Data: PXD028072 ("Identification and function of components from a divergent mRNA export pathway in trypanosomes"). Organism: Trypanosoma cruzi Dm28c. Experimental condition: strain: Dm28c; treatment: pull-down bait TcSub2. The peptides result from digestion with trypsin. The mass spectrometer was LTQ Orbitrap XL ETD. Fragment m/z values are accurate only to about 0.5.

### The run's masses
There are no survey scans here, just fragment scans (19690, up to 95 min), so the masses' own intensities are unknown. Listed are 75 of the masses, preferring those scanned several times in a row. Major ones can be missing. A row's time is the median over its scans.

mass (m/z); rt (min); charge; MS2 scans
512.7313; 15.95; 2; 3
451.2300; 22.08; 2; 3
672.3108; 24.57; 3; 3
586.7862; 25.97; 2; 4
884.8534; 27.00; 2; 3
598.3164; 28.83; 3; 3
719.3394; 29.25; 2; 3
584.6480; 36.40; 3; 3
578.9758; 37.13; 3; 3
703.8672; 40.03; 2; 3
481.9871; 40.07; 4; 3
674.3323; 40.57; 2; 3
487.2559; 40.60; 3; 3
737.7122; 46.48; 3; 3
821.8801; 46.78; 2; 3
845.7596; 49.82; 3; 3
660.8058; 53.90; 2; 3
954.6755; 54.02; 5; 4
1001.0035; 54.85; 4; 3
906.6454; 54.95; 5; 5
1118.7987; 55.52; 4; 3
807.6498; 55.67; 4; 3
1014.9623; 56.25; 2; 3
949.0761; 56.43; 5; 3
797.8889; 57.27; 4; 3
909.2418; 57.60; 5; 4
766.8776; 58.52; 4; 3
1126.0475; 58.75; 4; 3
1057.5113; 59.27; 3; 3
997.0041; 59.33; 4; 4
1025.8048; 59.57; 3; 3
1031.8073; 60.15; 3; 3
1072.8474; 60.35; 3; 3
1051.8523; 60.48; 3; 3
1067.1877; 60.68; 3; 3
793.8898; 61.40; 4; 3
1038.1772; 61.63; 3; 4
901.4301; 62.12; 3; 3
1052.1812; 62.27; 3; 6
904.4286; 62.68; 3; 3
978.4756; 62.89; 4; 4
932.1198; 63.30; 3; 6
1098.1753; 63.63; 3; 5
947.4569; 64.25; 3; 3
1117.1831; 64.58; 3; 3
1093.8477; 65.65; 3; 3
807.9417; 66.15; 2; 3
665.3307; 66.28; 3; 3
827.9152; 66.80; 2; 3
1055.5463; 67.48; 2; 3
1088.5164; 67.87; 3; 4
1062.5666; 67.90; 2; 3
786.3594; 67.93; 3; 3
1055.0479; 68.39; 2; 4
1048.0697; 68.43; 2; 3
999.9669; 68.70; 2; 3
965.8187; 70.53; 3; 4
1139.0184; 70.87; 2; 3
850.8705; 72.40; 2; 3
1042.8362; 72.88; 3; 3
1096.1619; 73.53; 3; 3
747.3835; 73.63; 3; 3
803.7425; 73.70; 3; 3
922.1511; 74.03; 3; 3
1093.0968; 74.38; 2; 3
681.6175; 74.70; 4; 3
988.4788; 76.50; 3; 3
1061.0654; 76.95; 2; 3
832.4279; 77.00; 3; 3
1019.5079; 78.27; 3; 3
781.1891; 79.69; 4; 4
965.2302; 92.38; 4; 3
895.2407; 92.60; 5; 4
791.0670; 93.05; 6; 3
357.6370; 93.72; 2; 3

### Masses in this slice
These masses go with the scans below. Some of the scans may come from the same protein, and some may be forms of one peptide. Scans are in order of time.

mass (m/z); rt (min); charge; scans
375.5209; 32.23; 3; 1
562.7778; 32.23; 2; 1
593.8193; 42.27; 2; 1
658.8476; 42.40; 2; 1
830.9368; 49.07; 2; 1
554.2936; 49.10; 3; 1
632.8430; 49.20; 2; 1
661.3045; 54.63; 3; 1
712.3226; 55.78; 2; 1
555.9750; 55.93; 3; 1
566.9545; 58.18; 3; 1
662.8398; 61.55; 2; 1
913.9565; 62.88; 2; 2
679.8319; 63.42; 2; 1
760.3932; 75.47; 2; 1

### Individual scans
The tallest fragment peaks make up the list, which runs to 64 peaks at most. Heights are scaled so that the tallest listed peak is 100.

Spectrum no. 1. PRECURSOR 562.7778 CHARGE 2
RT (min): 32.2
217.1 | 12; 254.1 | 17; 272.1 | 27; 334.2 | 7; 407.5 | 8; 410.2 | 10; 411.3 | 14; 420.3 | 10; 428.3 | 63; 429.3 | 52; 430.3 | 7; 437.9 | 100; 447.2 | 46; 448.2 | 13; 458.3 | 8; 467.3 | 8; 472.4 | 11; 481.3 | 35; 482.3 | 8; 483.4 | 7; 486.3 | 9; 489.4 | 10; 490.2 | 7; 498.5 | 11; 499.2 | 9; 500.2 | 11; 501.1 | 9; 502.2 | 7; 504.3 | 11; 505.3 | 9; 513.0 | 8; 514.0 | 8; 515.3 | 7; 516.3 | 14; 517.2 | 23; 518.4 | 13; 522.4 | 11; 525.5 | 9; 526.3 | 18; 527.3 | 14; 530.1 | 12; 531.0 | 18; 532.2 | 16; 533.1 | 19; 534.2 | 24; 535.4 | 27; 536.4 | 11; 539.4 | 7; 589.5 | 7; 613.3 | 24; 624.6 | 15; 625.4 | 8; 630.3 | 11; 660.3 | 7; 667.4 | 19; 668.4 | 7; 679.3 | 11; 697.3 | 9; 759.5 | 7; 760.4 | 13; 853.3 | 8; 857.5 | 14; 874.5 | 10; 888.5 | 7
Match: YSPFSDRPR (0.98)
Peak annotations: 254.1 [y_2-H2O]; 272.1 [y_2]; 410.2 [y_3-H2O]; 411.3 [y_3-NH3]; 428.3 [y_3]; 437.9 [y_7++]; 481.3 [y_8++]; 613.3 [y_5-NH3]; 630.3 [y_5]; 679.3 [b_6-H2O]; 697.3 [b_6]; 759.5 [y_6-H2O]; 760.4 [y_6-NH3]; 853.3 [b_7]; 874.5 [y_7]

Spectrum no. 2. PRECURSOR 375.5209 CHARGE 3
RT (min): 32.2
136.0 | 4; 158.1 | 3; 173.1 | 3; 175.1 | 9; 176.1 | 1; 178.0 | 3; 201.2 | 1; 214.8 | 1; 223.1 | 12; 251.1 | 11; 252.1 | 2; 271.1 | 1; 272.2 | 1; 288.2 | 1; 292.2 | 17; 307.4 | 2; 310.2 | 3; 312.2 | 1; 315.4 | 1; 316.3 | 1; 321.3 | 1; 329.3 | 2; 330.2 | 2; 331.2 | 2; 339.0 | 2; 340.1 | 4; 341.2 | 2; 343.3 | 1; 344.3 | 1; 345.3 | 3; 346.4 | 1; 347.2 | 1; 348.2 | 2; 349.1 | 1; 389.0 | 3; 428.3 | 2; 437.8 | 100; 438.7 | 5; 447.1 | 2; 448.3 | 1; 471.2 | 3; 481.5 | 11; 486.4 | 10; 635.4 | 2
Match: YSPFSDRPR (0.99)
Peak annotations: 158.1 [y_1-NH3]; 175.1 [y_1]; 223.1 [a_2]; 251.1 [b_2]; 330.2 [b_3-H2O]; 340.1 [b_6-H2O++]; 348.2 [b_3]; 437.8 [y_7++]; 481.5 [y_8++]

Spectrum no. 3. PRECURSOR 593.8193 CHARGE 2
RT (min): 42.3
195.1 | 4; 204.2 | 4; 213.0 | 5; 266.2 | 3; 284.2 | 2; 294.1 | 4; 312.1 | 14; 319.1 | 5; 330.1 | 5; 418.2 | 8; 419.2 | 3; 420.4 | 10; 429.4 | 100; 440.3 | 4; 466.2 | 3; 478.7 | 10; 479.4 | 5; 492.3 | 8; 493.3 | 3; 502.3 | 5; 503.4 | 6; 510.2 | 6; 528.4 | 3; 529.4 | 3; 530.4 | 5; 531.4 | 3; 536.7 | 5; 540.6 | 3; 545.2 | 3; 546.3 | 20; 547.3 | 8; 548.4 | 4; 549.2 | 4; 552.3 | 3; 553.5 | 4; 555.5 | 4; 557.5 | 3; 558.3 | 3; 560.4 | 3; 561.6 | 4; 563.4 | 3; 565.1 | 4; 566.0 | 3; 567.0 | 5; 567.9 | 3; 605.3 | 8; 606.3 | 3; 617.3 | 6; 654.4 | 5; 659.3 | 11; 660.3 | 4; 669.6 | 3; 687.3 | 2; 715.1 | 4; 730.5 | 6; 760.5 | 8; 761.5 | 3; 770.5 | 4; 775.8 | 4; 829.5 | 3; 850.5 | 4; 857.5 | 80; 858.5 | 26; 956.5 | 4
Match: ETVPTLQVDGK (0.99)
Peak annotations: 204.2 [y_2]; 213.0 [b_2-H2O]; 312.1 [b_3-H2O]; 319.1 [y_3]; 418.2 [y_4]; 419.2 [y_4 M+1]; 420.4 [y_8-H2O++]; 429.4 [y_8++]; 478.7 [y_9++]; 510.2 [b_5-H2O]; 546.3 [y_5]; 547.3 [y_5 M+1]; 659.3 [y_6]; 660.3 [y_6 M+1]; 760.5 [y_7]; 761.5 [y_7 M+1]; 850.5 [b_8-H2O]; 857.5 [y_8]; 858.5 [y_8 M+1]; 956.5 [y_9]

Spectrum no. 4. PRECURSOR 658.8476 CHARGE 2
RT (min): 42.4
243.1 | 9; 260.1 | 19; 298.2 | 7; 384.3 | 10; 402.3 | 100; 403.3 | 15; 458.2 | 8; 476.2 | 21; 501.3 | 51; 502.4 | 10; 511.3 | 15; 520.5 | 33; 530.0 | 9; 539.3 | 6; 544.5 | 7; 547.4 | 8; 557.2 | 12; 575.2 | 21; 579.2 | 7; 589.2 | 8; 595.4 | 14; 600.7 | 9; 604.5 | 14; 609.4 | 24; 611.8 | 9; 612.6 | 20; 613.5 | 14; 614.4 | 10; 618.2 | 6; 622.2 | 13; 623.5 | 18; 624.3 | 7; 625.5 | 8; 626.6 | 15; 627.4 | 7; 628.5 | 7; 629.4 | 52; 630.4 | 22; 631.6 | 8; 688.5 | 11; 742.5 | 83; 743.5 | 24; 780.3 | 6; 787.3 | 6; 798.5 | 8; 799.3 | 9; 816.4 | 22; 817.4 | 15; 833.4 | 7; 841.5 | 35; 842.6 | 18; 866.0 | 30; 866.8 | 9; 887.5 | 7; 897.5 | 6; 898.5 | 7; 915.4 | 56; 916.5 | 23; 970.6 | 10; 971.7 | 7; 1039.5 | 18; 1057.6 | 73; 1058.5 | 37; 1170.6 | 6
Match: VC(cam)SEVLQVPSAK (0.99)
Peak annotations: 260.1 [b_2]; 384.3 [y_4-H2O]; 402.3 [y_4]; 403.3 [y_4 M+1]; 458.2 [b_4-H2O]; 476.2 [b_4]; 501.3 [y_5]; 502.4 [y_5 M+1]; 520.5 [y_10-H2O++]; 557.2 [b_5-H2O]; 575.2 [b_5]; 609.4 [y_11++]; 629.4 [y_6]; 630.4 [y_6 M+1]; 688.5 [b_6]; 742.5 [y_7]; 743.5 [y_7 M+1]; 798.5 [b_7-H2O]; 799.3 [b_7-NH3]; 816.4 [b_7]; 817.4 [b_7 M+1]; 841.5 [y_8]; 842.6 [y_8 M+1]; 887.5 [a_8]; 897.5 [b_8-H2O]; 898.5 [b_8-NH3]; 915.4 [b_8]; 916.5 [b_8 M+1]; 970.6 [y_9]; 971.7 [y_9 M+1]; 1057.6 [y_10]; 1058.5 [y_10 M+1]; 1170.6 [b_11]

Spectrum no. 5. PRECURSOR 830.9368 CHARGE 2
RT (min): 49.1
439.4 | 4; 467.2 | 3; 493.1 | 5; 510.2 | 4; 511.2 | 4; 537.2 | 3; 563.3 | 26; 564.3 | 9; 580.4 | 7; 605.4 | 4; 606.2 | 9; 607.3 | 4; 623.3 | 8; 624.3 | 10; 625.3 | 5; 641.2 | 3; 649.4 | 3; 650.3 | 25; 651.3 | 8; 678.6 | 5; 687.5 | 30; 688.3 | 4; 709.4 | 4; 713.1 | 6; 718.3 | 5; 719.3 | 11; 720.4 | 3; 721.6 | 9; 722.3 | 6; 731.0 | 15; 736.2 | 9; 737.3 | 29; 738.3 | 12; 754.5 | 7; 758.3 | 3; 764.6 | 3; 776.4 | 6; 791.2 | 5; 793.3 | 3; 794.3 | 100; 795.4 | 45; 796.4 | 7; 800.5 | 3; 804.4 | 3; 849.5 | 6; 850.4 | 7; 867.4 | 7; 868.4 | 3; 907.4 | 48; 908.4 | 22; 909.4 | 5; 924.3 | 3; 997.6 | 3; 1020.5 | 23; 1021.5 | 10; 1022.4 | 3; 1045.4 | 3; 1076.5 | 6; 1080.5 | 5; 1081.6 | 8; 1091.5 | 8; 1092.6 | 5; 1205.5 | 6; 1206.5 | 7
Match: ISSPANALIGSSPYQR (0.99)
Peak annotations: 563.3 [y_4]; 564.3 [y_4 M+1]; 623.3 [b_7-H2O]; 624.3 [b_7-NH3]; 625.3 [b_7-NH3 M+1]; 641.2 [b_7]; 650.3 [y_5]; 651.3 [y_5 M+1]; 687.5 [y_13++]; 719.3 [y_6-H2O]; 720.4 [y_6-H2O M+1]; 731.0 [y_14++]; 737.3 [y_6]; 738.3 [y_6 M+1]; 754.5 [b_8]; 776.4 [y_7-H2O]; 794.3 [y_7]; 795.4 [y_7 M+1]; 849.5 [b_9-H2O]; 850.4 [b_9-NH3]; 867.4 [b_9]; 868.4 [b_9 M+1]; 907.4 [y_8]; 908.4 [y_8 M+1]; 1020.5 [y_9]; 1021.5 [y_9 M+1]; 1080.5 [b_12-H2O]; 1081.6 [b_12-NH3]; 1091.5 [y_10]; 1092.6 [y_10 M+1]; 1205.5 [y_11]

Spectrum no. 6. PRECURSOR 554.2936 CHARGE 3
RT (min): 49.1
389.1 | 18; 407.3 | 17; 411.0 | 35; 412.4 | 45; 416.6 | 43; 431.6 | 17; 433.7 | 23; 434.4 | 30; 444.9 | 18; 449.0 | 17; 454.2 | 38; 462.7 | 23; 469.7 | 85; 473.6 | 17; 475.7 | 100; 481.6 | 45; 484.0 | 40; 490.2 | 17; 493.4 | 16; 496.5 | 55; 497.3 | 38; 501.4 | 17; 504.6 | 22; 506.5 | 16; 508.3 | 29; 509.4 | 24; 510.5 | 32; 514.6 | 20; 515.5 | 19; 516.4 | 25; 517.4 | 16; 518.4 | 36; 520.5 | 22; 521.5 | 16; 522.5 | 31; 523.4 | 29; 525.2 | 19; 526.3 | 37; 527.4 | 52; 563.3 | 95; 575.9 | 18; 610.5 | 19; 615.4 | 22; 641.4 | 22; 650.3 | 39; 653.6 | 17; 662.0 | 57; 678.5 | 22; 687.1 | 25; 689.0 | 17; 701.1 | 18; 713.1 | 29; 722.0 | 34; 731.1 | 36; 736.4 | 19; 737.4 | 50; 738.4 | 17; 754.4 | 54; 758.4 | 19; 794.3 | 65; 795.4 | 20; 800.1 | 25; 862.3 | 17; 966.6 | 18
Same neutral mass as scan 5, at another charge and at about the same time. The peaks in common include scan 5's b_7, b_8, y_4, y_5, y_6, y_7 and y_14++.
Match: ISSPANALIGSSPYQR (0.99)
Peak annotations: 434.4 [b_9++]; 454.2 [y_8++]; 462.7 [b_10++]; 506.5 [b_11++]; 563.3 [y_4]; 641.4 [b_7]; 650.3 [y_5]; 731.1 [y_14++]; 736.4 [b_8-H2O]; 737.4 [y_6]; 738.4 [y_6 M+1]; 754.4 [b_8]; 794.3 [y_7]; 795.4 [y_7 M+1]

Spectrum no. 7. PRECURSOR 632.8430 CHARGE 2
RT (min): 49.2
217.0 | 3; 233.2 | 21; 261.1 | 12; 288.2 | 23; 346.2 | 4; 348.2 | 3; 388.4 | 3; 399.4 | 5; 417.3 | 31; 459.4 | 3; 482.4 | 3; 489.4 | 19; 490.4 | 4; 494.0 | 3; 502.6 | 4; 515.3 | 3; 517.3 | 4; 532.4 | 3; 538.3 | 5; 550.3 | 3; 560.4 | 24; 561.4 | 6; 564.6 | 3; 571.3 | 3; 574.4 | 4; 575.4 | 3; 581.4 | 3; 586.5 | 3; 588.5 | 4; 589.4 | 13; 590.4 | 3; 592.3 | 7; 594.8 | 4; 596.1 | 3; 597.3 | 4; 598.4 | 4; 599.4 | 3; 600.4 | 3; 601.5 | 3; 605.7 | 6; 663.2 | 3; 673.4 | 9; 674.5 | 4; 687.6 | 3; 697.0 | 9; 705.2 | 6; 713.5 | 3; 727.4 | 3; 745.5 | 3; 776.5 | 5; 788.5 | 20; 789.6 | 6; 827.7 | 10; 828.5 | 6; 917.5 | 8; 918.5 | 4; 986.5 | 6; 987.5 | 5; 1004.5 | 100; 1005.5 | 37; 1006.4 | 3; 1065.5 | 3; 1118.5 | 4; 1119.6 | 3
Match: FISEDIATQIK (0.99)
Peak annotations: 233.2 [a_2]; 261.1 [b_2]; 348.2 [b_3]; 388.4 [y_3]; 489.4 [y_4]; 490.4 [y_4 M+1]; 560.4 [y_5]; 561.4 [y_5 M+1]; 574.4 [b_5-H2O]; 592.3 [b_5]; 673.4 [y_6]; 674.5 [y_6 M+1]; 776.5 [b_7]; 788.5 [y_7]; 789.6 [y_7 M+1]; 917.5 [y_8]; 918.5 [y_8 M+1]; 986.5 [y_9-H2O]; 1004.5 [y_9]; 1118.5 [b_10]; 1119.6 [b_10 M+1]

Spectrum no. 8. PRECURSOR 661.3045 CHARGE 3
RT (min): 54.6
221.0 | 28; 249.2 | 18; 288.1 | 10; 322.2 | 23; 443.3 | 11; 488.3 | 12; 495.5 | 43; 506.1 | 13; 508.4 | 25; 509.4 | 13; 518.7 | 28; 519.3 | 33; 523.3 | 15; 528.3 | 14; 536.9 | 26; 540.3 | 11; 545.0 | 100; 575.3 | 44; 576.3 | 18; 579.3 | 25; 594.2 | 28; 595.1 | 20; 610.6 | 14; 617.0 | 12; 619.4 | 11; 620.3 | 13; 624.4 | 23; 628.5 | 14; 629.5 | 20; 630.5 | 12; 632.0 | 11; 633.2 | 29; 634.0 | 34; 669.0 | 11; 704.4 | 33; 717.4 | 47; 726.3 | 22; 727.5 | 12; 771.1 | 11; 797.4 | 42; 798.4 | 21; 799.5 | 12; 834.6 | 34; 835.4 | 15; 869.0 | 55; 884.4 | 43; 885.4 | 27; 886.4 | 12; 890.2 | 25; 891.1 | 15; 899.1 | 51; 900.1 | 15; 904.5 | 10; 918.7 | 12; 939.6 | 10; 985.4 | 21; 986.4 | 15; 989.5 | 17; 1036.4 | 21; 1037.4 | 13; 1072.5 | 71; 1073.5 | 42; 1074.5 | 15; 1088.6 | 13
Match: NMNAKEEFDWAAGELEK (0.99)
Peak annotations: 540.3 [b_9++]; 575.3 [y_5]; 576.3 [y_5 M+1]; 624.4 [b_10-H2O++]; 633.2 [b_10++]; 669.0 [b_11++]; 704.4 [b_12++]; 717.4 [y_7]; 797.4 [b_14++]; 869.0 [y_15++]; 918.7 [b_16++]

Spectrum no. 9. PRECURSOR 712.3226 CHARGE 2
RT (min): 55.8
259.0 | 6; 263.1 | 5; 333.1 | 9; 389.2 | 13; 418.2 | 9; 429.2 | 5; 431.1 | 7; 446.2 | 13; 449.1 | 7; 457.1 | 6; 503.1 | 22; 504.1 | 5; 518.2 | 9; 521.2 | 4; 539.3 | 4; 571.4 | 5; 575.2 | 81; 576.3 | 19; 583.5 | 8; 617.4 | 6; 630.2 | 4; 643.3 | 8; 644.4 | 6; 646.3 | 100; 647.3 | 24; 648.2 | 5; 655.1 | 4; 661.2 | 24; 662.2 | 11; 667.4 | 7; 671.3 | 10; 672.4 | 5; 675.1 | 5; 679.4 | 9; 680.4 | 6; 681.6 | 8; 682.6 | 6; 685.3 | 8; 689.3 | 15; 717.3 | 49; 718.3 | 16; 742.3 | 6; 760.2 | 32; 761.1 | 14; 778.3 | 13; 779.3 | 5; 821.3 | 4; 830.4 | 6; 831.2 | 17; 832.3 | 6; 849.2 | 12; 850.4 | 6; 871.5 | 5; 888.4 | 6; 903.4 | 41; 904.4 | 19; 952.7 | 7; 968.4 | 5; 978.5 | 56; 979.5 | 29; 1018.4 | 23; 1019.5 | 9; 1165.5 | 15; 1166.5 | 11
Match: EEFDWAAGELEK (0.99)
Peak annotations: 259.0 [b_2]; 389.2 [y_3]; 503.1 [b_4-H2O]; 518.2 [y_4]; 521.2 [b_4]; 575.2 [y_5]; 576.3 [y_5 M+1]; 646.3 [y_6]; 647.3 [y_6 M+1]; 689.3 [b_5-H2O]; 717.3 [y_7]; 718.3 [y_7 M+1]; 760.2 [b_6-H2O]; 761.1 [b_6-H2O M+1]; 778.3 [b_6]; 779.3 [b_6 M+1]; 821.3 [a_7]; 831.2 [b_7-H2O]; 849.2 [b_7]; 850.4 [b_7 M+1]; 888.4 [b_8-H2O]; 903.4 [y_8]; 904.4 [y_8 M+1]; 1018.4 [y_9]; 1019.5 [y_9 M+1]; 1165.5 [y_10]; 1166.5 [y_10 M+1]

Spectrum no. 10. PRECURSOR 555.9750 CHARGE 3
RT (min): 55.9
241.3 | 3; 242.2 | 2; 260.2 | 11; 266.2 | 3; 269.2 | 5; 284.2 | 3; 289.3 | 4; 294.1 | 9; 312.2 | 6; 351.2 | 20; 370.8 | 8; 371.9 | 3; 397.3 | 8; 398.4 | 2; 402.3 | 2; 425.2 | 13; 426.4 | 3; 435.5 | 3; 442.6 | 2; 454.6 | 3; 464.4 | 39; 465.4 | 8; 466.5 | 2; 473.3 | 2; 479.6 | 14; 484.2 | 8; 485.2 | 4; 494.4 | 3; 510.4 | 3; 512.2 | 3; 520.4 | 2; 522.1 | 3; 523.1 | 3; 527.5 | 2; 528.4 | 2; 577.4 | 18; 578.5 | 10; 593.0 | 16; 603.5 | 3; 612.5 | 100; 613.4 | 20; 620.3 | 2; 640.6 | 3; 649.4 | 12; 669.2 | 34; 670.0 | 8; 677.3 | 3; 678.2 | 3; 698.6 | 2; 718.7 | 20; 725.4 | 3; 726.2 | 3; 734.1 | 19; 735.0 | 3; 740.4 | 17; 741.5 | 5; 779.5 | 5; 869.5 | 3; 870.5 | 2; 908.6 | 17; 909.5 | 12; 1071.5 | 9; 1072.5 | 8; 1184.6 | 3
Match: ETVLKPEEYIIGFK (0.99)
Peak annotations: 289.3 [y_5++]; 294.1 [y_2]; 312.2 [b_3-H2O]; 351.2 [y_3]; 370.8 [y_6++]; 425.2 [b_4-H2O]; 426.4 [b_4-H2O M+1]; 435.5 [y_7++]; 464.4 [y_4]; 465.4 [y_4 M+1]; 479.6 [y_12+++]; 577.4 [y_5]; 593.0 [b_10-H2O++]; 612.5 [y_10++]; 649.4 [b_11-H2O++]; 669.2 [y_11++]; 718.7 [y_12++]; 740.4 [y_6]; 741.5 [y_6 M+1]; 779.5 [b_7-H2O]; 869.5 [y_7]; 908.6 [b_8-H2O]; 909.5 [b_8-H2O M+1]; 1071.5 [b_9-H2O]; 1184.6 [b_10-H2O]

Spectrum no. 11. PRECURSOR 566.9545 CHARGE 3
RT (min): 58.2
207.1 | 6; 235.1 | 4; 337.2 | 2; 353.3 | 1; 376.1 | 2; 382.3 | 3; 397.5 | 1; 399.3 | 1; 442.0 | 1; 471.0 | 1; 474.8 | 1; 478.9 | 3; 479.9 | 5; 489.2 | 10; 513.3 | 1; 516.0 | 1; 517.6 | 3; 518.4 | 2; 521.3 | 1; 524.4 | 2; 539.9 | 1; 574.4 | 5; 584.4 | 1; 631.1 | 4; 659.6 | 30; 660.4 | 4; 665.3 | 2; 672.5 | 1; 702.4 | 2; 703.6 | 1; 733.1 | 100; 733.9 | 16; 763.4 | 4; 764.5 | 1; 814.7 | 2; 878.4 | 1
Match: AYFGLLRDPFNEEK (0.99)
Peak annotations: 207.1 [a_2]; 235.1 [b_2]; 489.2 [y_12+++]; 574.4 [y_9++]; 631.1 [y_10++]; 659.6 [y_11++]; 733.1 [y_12++]; 763.4 [y_6]; 764.5 [y_6 M+1]; 814.7 [y_13++]

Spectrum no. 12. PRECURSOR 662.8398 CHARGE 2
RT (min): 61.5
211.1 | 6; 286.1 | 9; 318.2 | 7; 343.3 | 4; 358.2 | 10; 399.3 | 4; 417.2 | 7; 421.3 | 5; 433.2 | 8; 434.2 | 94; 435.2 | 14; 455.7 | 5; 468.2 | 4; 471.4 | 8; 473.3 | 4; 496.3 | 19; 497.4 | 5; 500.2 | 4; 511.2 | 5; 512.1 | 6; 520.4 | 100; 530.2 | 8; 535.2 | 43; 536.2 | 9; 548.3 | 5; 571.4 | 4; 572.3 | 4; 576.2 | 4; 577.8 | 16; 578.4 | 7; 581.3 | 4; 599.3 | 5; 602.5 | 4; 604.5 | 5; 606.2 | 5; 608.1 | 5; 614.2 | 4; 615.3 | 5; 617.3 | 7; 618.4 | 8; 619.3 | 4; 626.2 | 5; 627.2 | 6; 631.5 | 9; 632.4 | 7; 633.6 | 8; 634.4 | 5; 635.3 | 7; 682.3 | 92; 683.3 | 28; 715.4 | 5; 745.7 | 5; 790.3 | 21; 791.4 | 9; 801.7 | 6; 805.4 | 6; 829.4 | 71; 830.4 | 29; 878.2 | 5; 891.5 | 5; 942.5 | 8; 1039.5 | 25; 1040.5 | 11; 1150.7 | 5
Match: LGDPLFFTC(cam)VR (0.99)
Peak annotations: 286.1 [b_3]; 417.2 [y_3-NH3]; 434.2 [y_3]; 435.2 [y_3 M+1]; 496.3 [b_5]; 497.4 [b_5 M+1]; 520.4 [y_8++]; 535.2 [y_4]; 536.2 [y_4 M+1]; 577.8 [y_9++]; 615.3 [a_6]; 682.3 [y_5]; 683.3 [y_5 M+1]; 790.3 [b_7]; 791.4 [b_7 M+1]; 829.4 [y_6]; 830.4 [y_6 M+1]; 891.5 [b_8]; 942.5 [y_7]; 1039.5 [y_8]; 1040.5 [y_8 M+1]; 1150.7 [b_10]

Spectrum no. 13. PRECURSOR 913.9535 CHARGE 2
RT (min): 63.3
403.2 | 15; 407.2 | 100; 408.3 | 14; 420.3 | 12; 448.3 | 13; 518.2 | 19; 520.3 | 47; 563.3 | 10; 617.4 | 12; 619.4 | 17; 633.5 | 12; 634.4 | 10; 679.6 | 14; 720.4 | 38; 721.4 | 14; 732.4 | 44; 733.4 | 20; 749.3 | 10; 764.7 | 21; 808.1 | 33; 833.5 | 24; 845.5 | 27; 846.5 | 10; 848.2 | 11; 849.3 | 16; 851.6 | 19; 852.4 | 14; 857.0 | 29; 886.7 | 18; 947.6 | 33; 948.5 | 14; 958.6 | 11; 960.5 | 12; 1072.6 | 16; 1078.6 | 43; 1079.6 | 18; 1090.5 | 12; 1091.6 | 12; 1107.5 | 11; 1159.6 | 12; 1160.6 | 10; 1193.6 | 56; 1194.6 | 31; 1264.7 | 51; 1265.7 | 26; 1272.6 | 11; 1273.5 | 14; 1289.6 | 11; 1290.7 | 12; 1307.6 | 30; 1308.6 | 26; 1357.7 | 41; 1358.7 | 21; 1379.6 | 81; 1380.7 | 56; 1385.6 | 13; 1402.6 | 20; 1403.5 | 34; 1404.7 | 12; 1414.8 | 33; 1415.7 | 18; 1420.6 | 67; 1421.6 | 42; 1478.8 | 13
Match: FSNVDADMNLSLLPYK (0.99)
Peak annotations: 407.2 [y_3]; 408.3 [y_3 M+1]; 448.3 [b_4]; 520.3 [y_4]; 563.3 [b_5]; 720.4 [y_6]; 721.4 [y_6 M+1]; 749.3 [b_7]; 833.5 [y_7]; 947.6 [y_8]; 948.5 [y_8 M+1]; 1078.6 [y_9]; 1079.6 [y_9 M+1]; 1107.5 [b_10]; 1193.6 [y_10]; 1194.6 [y_10 M+1]; 1264.7 [y_11]; 1265.7 [y_11 M+1]; 1289.6 [b_12-H2O]; 1307.6 [b_12]; 1308.6 [b_12 M+1]; 1379.6 [y_12]; 1380.7 [y_12 M+1]; 1402.6 [b_13-H2O]; 1420.6 [b_13]; 1421.6 [b_13 M+1]; 1478.8 [y_13]

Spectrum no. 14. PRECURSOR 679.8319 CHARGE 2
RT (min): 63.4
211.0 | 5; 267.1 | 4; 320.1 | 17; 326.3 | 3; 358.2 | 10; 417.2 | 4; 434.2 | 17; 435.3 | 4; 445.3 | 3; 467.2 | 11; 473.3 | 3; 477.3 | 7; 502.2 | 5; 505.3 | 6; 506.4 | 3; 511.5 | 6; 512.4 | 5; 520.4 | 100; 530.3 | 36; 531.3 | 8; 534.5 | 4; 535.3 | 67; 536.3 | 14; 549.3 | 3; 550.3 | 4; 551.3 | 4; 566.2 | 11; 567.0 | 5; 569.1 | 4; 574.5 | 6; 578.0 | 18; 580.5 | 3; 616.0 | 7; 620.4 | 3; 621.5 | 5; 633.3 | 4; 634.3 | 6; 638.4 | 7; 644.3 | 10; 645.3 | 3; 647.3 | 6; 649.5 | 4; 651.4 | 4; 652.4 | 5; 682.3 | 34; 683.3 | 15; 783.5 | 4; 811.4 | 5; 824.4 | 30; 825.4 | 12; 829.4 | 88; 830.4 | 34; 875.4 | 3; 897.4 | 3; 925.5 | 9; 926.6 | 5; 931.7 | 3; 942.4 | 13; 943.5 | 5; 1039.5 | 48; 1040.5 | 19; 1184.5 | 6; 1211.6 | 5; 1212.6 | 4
Match: FGDPLFFTC(cam)VR (0.99)
Peak annotations: 320.1 [b_3]; 434.2 [y_3]; 435.3 [y_3 M+1]; 502.2 [a_5]; 520.4 [y_8++]; 530.3 [b_5]; 531.3 [b_5 M+1]; 535.3 [y_4]; 536.3 [y_4 M+1]; 578.0 [y_9++]; 682.3 [y_5]; 683.3 [y_5 M+1]; 811.4 [y_6-H2O]; 824.4 [b_7]; 825.4 [b_7 M+1]; 829.4 [y_6]; 830.4 [y_6 M+1]; 925.5 [b_8]; 926.6 [b_8 M+1]; 942.4 [y_7]; 943.5 [y_7 M+1]; 1039.5 [y_8]; 1040.5 [y_8 M+1]; 1184.5 [b_10]; 1211.6 [y_10]; 1212.6 [y_10 M+1]

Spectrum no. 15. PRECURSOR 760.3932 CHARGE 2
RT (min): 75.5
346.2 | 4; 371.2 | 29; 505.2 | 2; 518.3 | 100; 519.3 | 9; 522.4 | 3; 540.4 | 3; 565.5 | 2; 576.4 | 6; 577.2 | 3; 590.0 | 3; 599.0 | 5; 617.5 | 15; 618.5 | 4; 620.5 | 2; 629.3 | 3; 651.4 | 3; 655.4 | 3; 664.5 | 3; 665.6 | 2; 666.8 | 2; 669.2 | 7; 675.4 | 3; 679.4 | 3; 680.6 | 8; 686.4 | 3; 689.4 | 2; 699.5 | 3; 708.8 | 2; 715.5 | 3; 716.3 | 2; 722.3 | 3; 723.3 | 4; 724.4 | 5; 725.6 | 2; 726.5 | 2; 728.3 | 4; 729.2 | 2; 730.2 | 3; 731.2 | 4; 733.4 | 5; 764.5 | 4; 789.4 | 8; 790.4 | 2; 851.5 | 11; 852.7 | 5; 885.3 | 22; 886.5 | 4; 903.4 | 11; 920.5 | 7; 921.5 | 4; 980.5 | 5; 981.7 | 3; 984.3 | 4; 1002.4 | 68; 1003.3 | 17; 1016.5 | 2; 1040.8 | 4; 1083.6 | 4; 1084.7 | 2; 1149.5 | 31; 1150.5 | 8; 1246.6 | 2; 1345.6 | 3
Match: (pyro)-QVLSEESFVFPVR (0.99)
Peak annotations: 371.2 [y_3]; 518.3 [y_4]; 519.3 [y_4 M+1]; 522.4 [b_5-H2O]; 540.4 [b_5]; 617.5 [y_5]; 618.5 [y_5 M+1]; 651.4 [b_6-H2O]; 655.4 [y_11++]; 764.5 [y_6]; 851.5 [y_7]; 852.7 [y_7 M+1]; 885.3 [b_8-H2O]; 903.4 [b_8]; 980.5 [y_8]; 981.7 [y_8 M+1]; 1002.4 [b_9]; 1003.3 [b_9 M+1]; 1149.5 [b_10]; 1150.5 [b_10 M+1]; 1246.6 [b_11]; 1345.6 [b_12]

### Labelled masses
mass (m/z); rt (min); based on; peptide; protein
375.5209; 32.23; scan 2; YSPFSDRPR; Thiol-dependent reductase 1 (V5DBY4)
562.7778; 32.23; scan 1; YSPFSDRPR; Thiol-dependent reductase 1 (V5DBY4)
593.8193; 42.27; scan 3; ETVPTLQVDGK; Thiol-dependent reductase 1 (V5DBY4)
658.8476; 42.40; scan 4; VC(cam)SEVLQVPSAK; Uncharacterized protein (A0A2V2X7E7)
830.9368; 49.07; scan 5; ISSPANALIGSSPYQR; Thiol-dependent reductase 1 (V5DBY4)
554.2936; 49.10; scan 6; ISSPANALIGSSPYQR; Thiol-dependent reductase 1 (V5DBY4)
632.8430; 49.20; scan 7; FISEDIATQIK; Uncharacterized protein (A0A2V2X7E7)
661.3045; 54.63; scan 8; NMNAKEEFDWAAGELEK; Thiol-dependent reductase 1 (V5DBY4)
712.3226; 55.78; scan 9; EEFDWAAGELEK; Thiol-dependent reductase 1 (V5DBY4)
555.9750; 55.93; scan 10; ETVLKPEEYIIGFK; Thiol-dependent reductase 1 (V5DBY4)
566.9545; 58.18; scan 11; AYFGLLRDPFNEEK; Thiol-dependent reductase 1 (V5DBY4)
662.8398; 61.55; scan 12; LGDPLFFTC(cam)VR; a variant or close relative of Uncharacterized protein (A0A2V2X7E7)
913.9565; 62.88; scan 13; FSNVDADMNLSLLPYK; Uncharacterized protein (A0A2V2X7E7)
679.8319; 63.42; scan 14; FGDPLFFTC(cam)VR; Uncharacterized protein (A0A2V2X7E7)
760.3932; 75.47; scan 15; (pyro)-QVLSEESFVFPVR; Uncharacterized protein (A0A2V2X7E7)

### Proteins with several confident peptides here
- Scans 1, 2, 3, 5, 6, 8, 9, 10 and 11: 7 peptides of Thiol-dependent reductase 1 (TCDM_06784, V5DBY4). These scans cover residues 51-61, 77-92, 108-121, 199-212, 235-243 and 342-358 of its 445 residues.
- Scans 4, 7, 12, 13, 14 and 15: 6 peptides of Uncharacterized protein (C3747_21g13, A0A2V2X7E7) or of its close relatives.